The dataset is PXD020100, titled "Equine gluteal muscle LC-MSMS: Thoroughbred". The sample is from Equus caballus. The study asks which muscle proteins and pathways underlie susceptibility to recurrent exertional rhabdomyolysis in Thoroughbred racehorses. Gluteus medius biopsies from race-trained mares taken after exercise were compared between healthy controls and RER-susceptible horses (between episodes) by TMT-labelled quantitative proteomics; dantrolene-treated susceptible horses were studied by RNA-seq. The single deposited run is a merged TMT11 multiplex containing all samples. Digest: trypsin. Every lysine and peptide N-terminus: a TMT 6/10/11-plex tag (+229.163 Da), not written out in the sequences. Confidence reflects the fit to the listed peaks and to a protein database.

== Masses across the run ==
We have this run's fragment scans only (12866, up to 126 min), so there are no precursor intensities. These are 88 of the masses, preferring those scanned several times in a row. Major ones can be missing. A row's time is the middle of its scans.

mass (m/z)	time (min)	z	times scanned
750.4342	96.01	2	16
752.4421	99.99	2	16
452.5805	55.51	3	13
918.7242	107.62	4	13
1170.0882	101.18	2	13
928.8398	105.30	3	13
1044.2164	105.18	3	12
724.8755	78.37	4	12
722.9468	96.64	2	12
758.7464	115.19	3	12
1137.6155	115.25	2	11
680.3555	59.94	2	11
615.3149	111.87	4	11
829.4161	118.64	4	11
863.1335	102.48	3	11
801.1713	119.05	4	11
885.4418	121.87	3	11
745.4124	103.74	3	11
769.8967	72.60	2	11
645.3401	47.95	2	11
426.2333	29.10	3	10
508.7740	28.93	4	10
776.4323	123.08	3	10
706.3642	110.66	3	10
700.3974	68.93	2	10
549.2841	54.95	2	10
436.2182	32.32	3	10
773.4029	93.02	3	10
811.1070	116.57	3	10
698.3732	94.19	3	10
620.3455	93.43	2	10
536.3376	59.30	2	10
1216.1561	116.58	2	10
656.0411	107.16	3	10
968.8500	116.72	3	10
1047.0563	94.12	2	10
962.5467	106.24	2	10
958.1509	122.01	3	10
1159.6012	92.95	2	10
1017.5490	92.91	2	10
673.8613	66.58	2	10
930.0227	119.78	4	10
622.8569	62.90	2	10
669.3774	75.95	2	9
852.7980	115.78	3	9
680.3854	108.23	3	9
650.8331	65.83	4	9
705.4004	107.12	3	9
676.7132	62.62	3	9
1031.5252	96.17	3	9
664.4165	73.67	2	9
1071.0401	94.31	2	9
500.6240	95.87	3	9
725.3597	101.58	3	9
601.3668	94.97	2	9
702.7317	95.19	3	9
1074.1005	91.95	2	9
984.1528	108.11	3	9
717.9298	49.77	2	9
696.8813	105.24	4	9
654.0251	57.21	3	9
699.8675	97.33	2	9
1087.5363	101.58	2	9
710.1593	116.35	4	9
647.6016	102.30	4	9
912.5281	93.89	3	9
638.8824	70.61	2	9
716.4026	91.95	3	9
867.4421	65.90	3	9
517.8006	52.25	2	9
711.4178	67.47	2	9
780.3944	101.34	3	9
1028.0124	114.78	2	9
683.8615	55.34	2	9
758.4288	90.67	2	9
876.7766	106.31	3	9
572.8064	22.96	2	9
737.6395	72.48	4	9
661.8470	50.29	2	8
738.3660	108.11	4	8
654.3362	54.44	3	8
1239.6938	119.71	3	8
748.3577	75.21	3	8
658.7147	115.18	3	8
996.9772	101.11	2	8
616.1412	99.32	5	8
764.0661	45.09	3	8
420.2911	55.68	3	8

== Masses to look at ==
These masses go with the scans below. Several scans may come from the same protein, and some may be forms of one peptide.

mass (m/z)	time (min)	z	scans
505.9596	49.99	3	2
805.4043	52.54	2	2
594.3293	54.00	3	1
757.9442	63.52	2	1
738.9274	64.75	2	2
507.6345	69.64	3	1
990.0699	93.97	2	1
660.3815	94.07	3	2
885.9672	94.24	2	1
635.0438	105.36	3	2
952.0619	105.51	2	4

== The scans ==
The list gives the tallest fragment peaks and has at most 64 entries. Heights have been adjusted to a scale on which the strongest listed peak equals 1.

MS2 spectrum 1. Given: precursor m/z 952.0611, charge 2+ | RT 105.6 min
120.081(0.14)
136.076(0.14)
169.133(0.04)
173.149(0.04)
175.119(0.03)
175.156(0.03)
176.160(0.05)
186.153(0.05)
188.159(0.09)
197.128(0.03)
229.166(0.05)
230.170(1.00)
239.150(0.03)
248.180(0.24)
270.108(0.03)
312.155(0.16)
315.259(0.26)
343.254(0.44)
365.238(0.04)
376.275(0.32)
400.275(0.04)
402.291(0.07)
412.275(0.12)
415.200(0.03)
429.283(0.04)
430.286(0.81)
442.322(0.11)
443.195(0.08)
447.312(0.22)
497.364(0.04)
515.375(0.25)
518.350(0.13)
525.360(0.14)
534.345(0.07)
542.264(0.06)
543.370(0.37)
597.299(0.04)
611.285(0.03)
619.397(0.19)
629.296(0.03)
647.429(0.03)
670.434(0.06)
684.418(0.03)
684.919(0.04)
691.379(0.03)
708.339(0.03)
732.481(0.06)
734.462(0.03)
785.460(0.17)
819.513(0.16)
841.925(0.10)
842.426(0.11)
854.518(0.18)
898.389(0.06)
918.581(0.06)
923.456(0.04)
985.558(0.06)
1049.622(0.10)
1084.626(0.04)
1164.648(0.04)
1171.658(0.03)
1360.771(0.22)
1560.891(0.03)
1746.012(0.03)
Suggested sequence: ISIPVDMVSITAAK
Confidence: 0.99
Assignments: 230.170 [whole tag]; 430.286 [b2]; 343.254 [b1]; 543.370 [b3]; 376.275 [y1]; 315.259 [a1]; 515.375 [a3]; 1360.771 [y11]; 447.312 [y2]; 619.397 [y4]; 854.518 [b6]; 312.155 [int PVD]; 819.513 [y6]; 525.360 [b3-H2O]; 518.350 [y3]; 412.275 [b2-H2O]; 1049.622 [y8]; 443.195 [int PVDM]; 402.291 [a2]; 918.581 [y7]; 985.558 [b7]; 732.481 [y5]; 542.264 [int PVDMV]; 1164.648 [y9]; 169.133 [int PV-CO]; 1084.626 [b8]; 1171.658 [b9]; 629.296 [int PVDMVS]; 197.128 [int PV]; 1560.891 [y13]

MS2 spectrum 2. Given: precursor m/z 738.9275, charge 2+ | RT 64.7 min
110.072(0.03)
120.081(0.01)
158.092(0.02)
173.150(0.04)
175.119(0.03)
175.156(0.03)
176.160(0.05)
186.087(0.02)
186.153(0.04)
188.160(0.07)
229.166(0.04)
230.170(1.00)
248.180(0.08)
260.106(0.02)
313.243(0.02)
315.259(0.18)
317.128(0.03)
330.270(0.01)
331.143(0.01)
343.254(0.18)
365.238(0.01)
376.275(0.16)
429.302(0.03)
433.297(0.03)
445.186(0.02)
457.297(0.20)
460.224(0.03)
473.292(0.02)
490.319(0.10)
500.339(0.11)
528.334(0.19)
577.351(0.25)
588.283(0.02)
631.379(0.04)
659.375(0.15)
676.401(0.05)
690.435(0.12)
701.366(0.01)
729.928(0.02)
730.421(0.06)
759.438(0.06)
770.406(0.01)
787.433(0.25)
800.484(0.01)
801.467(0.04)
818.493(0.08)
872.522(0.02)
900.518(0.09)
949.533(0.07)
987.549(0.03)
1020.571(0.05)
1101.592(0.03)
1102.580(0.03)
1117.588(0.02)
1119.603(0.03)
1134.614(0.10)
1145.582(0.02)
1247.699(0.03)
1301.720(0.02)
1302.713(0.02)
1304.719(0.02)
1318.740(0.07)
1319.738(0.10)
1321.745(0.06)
Suggested sequence: INAMQISNK
Confidence: 0.99
Assignments: 230.170 [whole tag]; 787.433 [b5]; 577.351 [y3]; 457.297 [b2]; 528.334 [b3]; 315.259 [a1]; 343.254 [b1]; 376.275 [y1]; 659.375 [b4]; 690.435 [y4]; 500.339 [a3]; 490.319 [y2]; 1134.614 [y8]; 900.518 [b6]; 818.493 [y5]; 949.533 [y6]; 759.438 [a5]; 730.421 [prec-NH3²⁺]; 1020.571 [y7]; 631.379 [a4]; 801.467 [y5-NH3]; 987.549 [b7]; 460.224 [int MQIS]; 429.302 [a2]; 1101.592 [b8]; 317.128 [int NAM]; 260.106 [int MQ]; 186.087 [int NA]; 473.292 [y2-NH3]; 872.522 [a6]; 445.186 [int NAMQ]; 1117.588 [y8-NH3]; 729.928 [prec-H2O²⁺]; 158.092 [int NA-CO]; 770.406 [b5-NH3]; 800.484 [y5-H2O]; 331.143 [int AMQ]

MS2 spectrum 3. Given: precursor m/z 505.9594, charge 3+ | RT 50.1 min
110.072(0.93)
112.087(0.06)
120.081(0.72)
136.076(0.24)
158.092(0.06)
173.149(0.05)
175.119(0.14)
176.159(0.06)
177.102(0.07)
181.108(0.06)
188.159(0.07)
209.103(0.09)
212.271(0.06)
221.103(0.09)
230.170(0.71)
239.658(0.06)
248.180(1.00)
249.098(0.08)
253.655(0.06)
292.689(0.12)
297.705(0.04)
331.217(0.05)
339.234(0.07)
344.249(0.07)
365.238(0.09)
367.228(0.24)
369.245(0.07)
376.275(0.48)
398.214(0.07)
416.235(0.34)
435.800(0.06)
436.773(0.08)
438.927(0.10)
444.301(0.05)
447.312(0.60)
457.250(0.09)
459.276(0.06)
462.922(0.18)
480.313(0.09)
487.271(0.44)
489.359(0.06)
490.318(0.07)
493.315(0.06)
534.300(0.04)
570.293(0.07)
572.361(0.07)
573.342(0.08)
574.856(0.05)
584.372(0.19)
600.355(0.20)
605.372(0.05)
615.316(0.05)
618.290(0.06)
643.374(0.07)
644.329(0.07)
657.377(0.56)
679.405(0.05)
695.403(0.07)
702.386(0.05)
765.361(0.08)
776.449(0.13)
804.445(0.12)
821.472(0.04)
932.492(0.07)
Suggested sequence: ADAIGFQHAK
Confidence: 0.99
Assignments: 110.072 [immonium H]; 120.081 [immonium F]; 230.170 [whole tag]; 447.312 [y2]; 657.377 [b5]; 376.275 [y1]; 487.271 [b3]; 416.235 [b2]; 600.355 [b4]; 584.372 [y3]; 776.449 [a6]; 292.689 [y3²⁺]; 804.445 [b6]; 209.103 [int HA]; 695.403 [y4-NH3]; 572.361 [a4]; 459.276 [a3]; 181.108 [int HA-CO]

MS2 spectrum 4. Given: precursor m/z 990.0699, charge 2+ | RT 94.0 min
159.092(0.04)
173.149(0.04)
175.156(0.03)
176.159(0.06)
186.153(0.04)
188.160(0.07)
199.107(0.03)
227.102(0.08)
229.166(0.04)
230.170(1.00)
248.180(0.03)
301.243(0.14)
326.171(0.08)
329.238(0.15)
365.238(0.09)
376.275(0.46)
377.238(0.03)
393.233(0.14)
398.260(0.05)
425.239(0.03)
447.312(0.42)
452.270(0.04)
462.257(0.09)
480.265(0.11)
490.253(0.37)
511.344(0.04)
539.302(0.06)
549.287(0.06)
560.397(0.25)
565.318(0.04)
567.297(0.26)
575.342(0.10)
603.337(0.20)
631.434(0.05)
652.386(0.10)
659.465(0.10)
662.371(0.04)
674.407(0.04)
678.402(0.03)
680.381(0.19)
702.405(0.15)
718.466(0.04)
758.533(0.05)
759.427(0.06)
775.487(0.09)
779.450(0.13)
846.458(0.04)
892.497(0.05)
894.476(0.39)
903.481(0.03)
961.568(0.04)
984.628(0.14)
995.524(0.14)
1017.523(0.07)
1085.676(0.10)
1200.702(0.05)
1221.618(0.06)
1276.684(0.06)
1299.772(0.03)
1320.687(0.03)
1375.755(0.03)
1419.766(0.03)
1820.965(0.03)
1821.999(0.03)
Suggested sequence: YSSIVDTPEVVLAK
Confidence: 0.99
Assignments: 230.170 [whole tag]; 376.275 [y1]; 447.312 [y2]; 894.476 [b6]; 567.297 [b3]; 560.397 [y3]; 680.381 [b4]; 393.233 [b1]; 984.628 [y7]; 995.524 [b7]; 779.450 [b5]; 480.265 [b2]; 652.386 [a4]; 659.465 [y4]; 1085.676 [y8]; 365.238 [a1]; 462.257 [b2-H2O]; 326.171 [int PEV]; 227.102 [int PE]; 549.287 [b3-H2O]; 539.302 [a3]; 1221.618 [b9]; 758.533 [y5]; 1200.702 [y9]; 662.371 [b4-H2O]; 452.270 [a2]; 1299.772 [y10]; 1320.687 [b10]; 425.239 [int PEVV]; 199.107 [int TP]; 1419.766 [b11]

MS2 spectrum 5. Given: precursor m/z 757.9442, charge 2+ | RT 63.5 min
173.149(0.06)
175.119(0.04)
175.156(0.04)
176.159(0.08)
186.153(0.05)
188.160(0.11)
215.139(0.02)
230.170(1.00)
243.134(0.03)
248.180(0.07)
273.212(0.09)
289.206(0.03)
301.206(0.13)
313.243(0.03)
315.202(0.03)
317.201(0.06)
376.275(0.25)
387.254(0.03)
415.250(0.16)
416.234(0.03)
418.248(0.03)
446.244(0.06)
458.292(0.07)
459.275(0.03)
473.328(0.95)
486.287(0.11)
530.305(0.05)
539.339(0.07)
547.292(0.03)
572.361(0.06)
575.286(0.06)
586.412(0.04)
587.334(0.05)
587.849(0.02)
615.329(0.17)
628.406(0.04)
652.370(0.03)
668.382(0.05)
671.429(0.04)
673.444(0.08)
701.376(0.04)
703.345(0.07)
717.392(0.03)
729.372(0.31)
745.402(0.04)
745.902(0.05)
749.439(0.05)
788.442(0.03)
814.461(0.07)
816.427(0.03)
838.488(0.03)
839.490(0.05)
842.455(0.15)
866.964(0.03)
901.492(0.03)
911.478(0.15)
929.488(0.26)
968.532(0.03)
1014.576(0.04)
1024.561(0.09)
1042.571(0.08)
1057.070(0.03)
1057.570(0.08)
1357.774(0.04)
Suggested sequence: ANAENISIPK
Confidence: 0.99
Assignments: 230.170 [whole tag]; 473.328 [y2]; 729.372 [b5]; 929.488 [b7]; 376.275 [y1]; 615.329 [b4]; 415.250 [b2]; 842.455 [b6]; 911.478 [b7-H2O]; 301.206 [b1]; 486.287 [b3]; 1024.561 [b8-H2O]; 273.212 [a1]; 673.444 [y4]; 1042.571 [b8]; 814.461 [a6]; 458.292 [a3]; 749.439 [prec-NH3²⁺]; 587.334 [a4]; 586.412 [y3]; 701.376 [a5]; 1014.576 [a8]; 387.254 [a2]; 901.492 [a7]
Likely also present: SEEQLKEEGIEYK [z=3] - 446.244 [b2]; 539.339 [y2]; 575.286 [b3]; 668.382 [y3]; 703.345 [b4]; 816.427 [b5]; 838.488 [y5]

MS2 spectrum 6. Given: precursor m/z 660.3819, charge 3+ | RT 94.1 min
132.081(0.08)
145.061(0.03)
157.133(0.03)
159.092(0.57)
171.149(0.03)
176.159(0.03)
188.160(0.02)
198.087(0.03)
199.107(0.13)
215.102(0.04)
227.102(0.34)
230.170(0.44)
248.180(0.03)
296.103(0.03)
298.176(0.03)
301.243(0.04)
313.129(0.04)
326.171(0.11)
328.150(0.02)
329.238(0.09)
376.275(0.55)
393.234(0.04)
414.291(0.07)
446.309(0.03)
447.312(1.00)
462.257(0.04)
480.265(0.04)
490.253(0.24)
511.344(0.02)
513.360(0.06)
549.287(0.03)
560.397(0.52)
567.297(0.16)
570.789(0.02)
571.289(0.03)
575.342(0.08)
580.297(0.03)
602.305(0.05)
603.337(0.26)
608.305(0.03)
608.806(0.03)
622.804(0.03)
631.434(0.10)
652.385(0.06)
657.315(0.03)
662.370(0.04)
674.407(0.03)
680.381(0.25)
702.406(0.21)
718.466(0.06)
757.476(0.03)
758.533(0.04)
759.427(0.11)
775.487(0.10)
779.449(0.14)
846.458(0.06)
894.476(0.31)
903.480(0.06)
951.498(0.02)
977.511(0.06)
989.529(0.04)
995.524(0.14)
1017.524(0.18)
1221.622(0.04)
The same neutral mass as scan 4, at another charge and at about the same time. Shared peaks include that scan's b5, b6, b7, b9, y1, y2, y3 and y5.
Suggested sequence: YSSIVDTPEVVLAK
Confidence: 0.99
Assignments: 447.312 [y2]; 376.275 [y1]; 560.397 [y3]; 230.170 [whole tag]; 227.102 [int PE]; 894.476 [b6]; 680.381 [b4]; 567.297 [b3]; 995.524 [b7]; 779.449 [b5]; 199.107 [int TP]; 326.171 [int PEV]; 977.511 [b7-H2O]; 652.385 [a4]; 758.533 [y5]; 393.234 [b1]; 215.102 [int VD]; 480.265 [b2]; 462.257 [b2-H2O]; 1221.622 [b9]; 662.370 [b4-H2O]; 549.287 [b3-H2O]; 328.150 [int TPE]

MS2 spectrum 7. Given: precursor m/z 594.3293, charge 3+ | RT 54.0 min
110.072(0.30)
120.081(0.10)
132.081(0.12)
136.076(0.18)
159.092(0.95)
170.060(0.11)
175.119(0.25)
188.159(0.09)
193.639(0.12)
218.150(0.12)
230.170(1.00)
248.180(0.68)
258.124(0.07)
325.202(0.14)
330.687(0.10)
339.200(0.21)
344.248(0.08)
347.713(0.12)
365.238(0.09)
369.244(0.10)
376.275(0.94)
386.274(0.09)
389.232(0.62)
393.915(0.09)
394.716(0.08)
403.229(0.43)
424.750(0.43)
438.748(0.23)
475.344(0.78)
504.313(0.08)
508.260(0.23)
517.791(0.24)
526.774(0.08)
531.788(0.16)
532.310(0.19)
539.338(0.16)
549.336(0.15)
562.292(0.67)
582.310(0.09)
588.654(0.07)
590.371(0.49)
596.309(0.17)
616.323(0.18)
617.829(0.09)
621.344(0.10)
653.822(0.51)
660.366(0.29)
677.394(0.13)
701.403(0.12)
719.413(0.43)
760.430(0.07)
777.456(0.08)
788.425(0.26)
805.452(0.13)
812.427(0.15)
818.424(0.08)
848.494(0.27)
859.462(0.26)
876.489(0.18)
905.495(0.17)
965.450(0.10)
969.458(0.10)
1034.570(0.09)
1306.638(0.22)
Suggested sequence: RYQQAWEDVK
Confidence: 0.99
Assignments: 230.170 [whole tag]; 159.092 [immonium W]; 376.275 [y1]; 475.344 [y2]; 653.822 [b8²⁺]; 590.371 [y3]; 719.413 [y4]; 403.229 [b4²⁺]; 660.366 [b3-NH3]; 848.494 [a5]; 788.425 [b4-NH3]; 859.462 [b5-NH3]; 438.748 [b5²⁺]; 1306.638 [b8]; 339.200 [b3²⁺]; 532.310 [b2-NH3]; 876.489 [b5]; 136.076 [immonium Y]; 905.495 [y5]; 596.309 [b7²⁺]; 531.788 [b6²⁺]; 549.336 [b2]; 677.394 [b3]; 805.452 [b4]; 193.639 [b1²⁺]; 701.403 [y4-H2O]; 330.687 [b3-NH3²⁺]; 386.274 [b1]; 777.456 [a4]; 394.716 [b4-NH3²⁺]; 258.124 [int AW]; 588.654 [prec-NH3³⁺]

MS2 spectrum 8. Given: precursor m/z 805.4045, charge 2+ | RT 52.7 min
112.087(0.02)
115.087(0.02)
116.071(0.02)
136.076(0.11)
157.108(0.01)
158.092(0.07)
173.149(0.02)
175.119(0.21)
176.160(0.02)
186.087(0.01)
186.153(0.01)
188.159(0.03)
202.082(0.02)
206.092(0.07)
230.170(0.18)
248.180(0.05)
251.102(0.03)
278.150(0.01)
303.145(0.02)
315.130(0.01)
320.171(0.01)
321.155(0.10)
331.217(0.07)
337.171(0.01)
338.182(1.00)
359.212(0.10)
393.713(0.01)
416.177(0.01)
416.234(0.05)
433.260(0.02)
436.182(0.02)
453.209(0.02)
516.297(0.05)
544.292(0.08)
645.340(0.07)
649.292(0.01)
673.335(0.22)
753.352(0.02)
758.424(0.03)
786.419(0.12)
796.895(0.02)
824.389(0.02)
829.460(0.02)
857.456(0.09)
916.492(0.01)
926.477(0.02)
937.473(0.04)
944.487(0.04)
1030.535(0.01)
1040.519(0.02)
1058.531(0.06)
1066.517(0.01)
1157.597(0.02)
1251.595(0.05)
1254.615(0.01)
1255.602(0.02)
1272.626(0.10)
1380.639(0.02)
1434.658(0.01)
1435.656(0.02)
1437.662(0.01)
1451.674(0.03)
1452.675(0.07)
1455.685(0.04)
Suggested sequence: EGQELASNVDYR
Confidence: 0.99
Assignments: 338.182 [y2]; 673.335 [b4]; 175.119 [y1]; 230.170 [whole tag]; 786.419 [b5]; 136.076 [immonium Y]; 321.155 [y2-NH3]; 359.212 [b1]; 1272.626 [b10]; 857.456 [b6]; 544.292 [b3]; 331.217 [a1]; 645.340 [a4]; 158.092 [y1-NH3]; 1058.531 [b8]; 1251.595 [y11]; 516.297 [a3]; 416.234 [b2]; 944.487 [b7]; 937.473 [y8]; 758.424 [a5]; 824.389 [y7]; 202.082 [int SN]; 926.477 [b7-H2O]; 753.352 [y6]; 112.087 [immonium R-NH3]; 453.209 [y3]; 436.182 [y3-NH3]; 1255.602 [b10-NH3]; 796.895 [prec-NH3²⁺]; 1040.519 [b8-H2O]; 829.460 [a6]; 1157.597 [b9]; 1066.517 [y9]; 315.130 [int GQE]; 916.492 [a7]; 1030.535 [a8]; 186.087 [int GQ]; 320.171 [y2-H2O]; 1254.615 [b10-H2O]; 649.292 [y5-NH3]; 157.108 [y1-H2O]; 416.177 [int SNVD]

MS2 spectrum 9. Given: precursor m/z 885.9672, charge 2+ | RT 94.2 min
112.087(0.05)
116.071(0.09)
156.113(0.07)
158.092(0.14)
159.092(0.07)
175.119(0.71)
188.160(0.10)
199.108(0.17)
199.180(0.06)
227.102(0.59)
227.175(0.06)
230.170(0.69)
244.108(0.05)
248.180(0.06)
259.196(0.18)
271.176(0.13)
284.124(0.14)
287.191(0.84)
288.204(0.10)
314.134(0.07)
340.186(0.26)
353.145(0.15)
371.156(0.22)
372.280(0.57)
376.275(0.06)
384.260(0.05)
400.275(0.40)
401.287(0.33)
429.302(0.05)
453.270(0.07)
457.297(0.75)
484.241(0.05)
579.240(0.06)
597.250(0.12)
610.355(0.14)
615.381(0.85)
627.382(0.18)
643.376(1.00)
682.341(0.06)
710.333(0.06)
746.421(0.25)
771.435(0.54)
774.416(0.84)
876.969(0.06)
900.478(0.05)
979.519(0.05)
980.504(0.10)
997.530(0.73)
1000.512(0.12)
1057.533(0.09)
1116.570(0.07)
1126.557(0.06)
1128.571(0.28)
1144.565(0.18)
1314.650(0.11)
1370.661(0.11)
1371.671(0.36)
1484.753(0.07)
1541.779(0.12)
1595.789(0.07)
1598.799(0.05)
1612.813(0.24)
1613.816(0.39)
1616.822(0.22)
Suggested sequence: GIGWMPEGSPEILR
Confidence: 0.99
Assignments: 643.376 [b4]; 615.381 [a4]; 774.416 [b5]; 287.191 [b1]; 457.297 [b3]; 997.530 [y9]; 175.119 [y1]; 230.170 [whole tag]; 227.102 [int PE]; 372.280 [a2]; 771.435 [y7]; 400.275 [b2]; 1371.671 [y12]; 401.287 [y3]; 1128.571 [y10]; 340.186 [int PEI]; 746.421 [a5]; 371.156 [int PEGS]; 627.382 [y5]; 1144.565 [b9]; 259.196 [a1]; 199.108 [int PE-CO]; 158.092 [y1-NH3]; 284.124 [int PEG]; 610.355 [y5-NH3]; 271.176 [y2-NH3]; 597.250 [int PEGSPE]; 1000.512 [b7]; 1370.661 [b11]; 1314.650 [y11]; 288.204 [y2]; 980.504 [y9-NH3]; 1057.533 [b8]; 159.092 [immonium W]; 1116.570 [a9]; 1484.753 [y13]; 453.270 [int PEIL]; 314.134 [int SPE]; 199.180 [int IL-CO]; 876.969 [prec-H2O²⁺]; 227.175 [int IL]; 1126.557 [b9-H2O]; 900.478 [y8]; 384.260 [y3-NH3]; 429.302 [a3]; 979.519 [y9-H2O]; 244.108 [int GW]; 112.087 [immonium R-NH3]

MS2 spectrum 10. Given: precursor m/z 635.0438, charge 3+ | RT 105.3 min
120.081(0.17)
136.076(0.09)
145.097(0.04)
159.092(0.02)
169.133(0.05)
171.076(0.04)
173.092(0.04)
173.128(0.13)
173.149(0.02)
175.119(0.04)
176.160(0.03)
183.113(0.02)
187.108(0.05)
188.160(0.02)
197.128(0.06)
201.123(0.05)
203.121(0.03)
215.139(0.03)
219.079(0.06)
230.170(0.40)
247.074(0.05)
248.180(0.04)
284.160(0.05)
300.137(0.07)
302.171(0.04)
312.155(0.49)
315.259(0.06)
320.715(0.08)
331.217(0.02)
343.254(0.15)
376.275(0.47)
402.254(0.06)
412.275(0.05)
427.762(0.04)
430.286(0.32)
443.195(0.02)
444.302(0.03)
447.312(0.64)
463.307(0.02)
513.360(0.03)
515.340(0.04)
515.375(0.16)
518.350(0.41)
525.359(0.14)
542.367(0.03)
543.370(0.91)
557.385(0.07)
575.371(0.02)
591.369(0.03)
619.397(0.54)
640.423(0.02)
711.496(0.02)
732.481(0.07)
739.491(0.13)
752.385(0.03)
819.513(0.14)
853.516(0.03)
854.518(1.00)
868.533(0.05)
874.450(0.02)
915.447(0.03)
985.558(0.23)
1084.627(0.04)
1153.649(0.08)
The same neutral mass as scan 1, in a different charge state and at about the same time. Recurring here: that scan's b7, b8, y1, y2, y3, y4, y5 and y6.
Suggested sequence: ISIPVDMVSITAAK
Confidence: 0.99
Assignments: 854.518 [b6]; 543.370 [b3]; 447.312 [y2]; 619.397 [y4]; 312.155 [int PVD]; 376.275 [y1]; 518.350 [y3]; 230.170 [whole tag]; 430.286 [b2]; 985.558 [b7]; 515.375 [a3]; 343.254 [b1]; 819.513 [y6]; 525.359 [b3-H2O]; 173.128 [int SI-CO]; 739.491 [b5]; 1153.649 [b9-H2O]; 732.481 [y5]; 219.079 [int DM-CO]; 197.128 [int PV]; 315.259 [a1]; 412.275 [b2-H2O]; 284.160 [int SIT-H2O]; 247.074 [int DM]; 187.108 [int VS]; 169.133 [int PV-CO]; 201.123 [int SI]; 145.097 [int TA-CO]; 173.092 [int TA]; 302.171 [int SIT]; 1084.627 [b8]; 215.139 [int IT]; 640.423 [b4]; 711.496 [a5]; 443.195 [int PVDM]; 183.113 [int SI-H2O]

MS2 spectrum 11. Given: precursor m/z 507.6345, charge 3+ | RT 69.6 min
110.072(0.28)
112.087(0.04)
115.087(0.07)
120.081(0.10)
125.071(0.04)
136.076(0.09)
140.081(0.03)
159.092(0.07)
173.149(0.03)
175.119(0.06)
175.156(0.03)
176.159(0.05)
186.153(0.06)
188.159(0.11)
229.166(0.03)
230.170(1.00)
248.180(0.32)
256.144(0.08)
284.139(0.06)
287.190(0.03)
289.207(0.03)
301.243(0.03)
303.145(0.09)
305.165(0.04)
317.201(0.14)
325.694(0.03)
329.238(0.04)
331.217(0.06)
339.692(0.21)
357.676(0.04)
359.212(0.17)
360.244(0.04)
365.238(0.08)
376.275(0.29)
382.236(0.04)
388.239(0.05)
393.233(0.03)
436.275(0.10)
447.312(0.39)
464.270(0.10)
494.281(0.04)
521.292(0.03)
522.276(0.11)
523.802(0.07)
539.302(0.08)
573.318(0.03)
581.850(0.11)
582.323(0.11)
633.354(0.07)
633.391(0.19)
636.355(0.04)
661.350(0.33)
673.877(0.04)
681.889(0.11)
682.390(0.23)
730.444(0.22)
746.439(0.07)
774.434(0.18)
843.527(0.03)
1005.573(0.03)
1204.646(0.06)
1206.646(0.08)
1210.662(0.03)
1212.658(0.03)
Suggested sequence: EYRLPWAK
Confidence: 0.99
Assignments: 230.170 [whole tag]; 447.312 [y2]; 661.350 [b3-NH3]; 376.275 [y1]; 730.444 [y4]; 339.692 [b3²⁺]; 633.391 [y3]; 774.434 [b4-NH3]; 359.212 [b1]; 317.201 [y3²⁺]; 581.850 [y7²⁺]; 522.276 [b2]; 136.076 [immonium Y]; 159.092 [immonium W]; 331.217 [a1]; 112.087 [immonium R-NH3]; 494.281 [a2]; 573.318 [b7²⁺]; 843.527 [y5]

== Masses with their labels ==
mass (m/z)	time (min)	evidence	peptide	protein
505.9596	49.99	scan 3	ADAIGFQHAK	NEB
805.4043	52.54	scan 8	EGQELASNVDYR	NEB
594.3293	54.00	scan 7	RYQQAWEDVK	NEB
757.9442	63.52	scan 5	ANAENISIPK	NEB
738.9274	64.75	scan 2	INAMQISNK	NEB
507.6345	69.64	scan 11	EYRLPWAK	NEB
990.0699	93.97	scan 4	YSSIVDTPEVVLAK	NEB
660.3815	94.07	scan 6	YSSIVDTPEVVLAK	NEB
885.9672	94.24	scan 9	GIGWMPEGSPEILR	NEB
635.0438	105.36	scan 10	ISIPVDMVSITAAK	NEB
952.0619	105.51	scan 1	ISIPVDMVSITAAK	NEB

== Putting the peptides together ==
- Scans 1, 2, 3, 4, 5, 6, 7, 8, 9, 10 and 11: 9 peptides of Nebulin (NEB, F6U1P4). These scans cover residues 4445-4463, 4471-4480, 4540-4565, 4604-4617, 4639-4662 and 4770-4777 of its 8067 residues.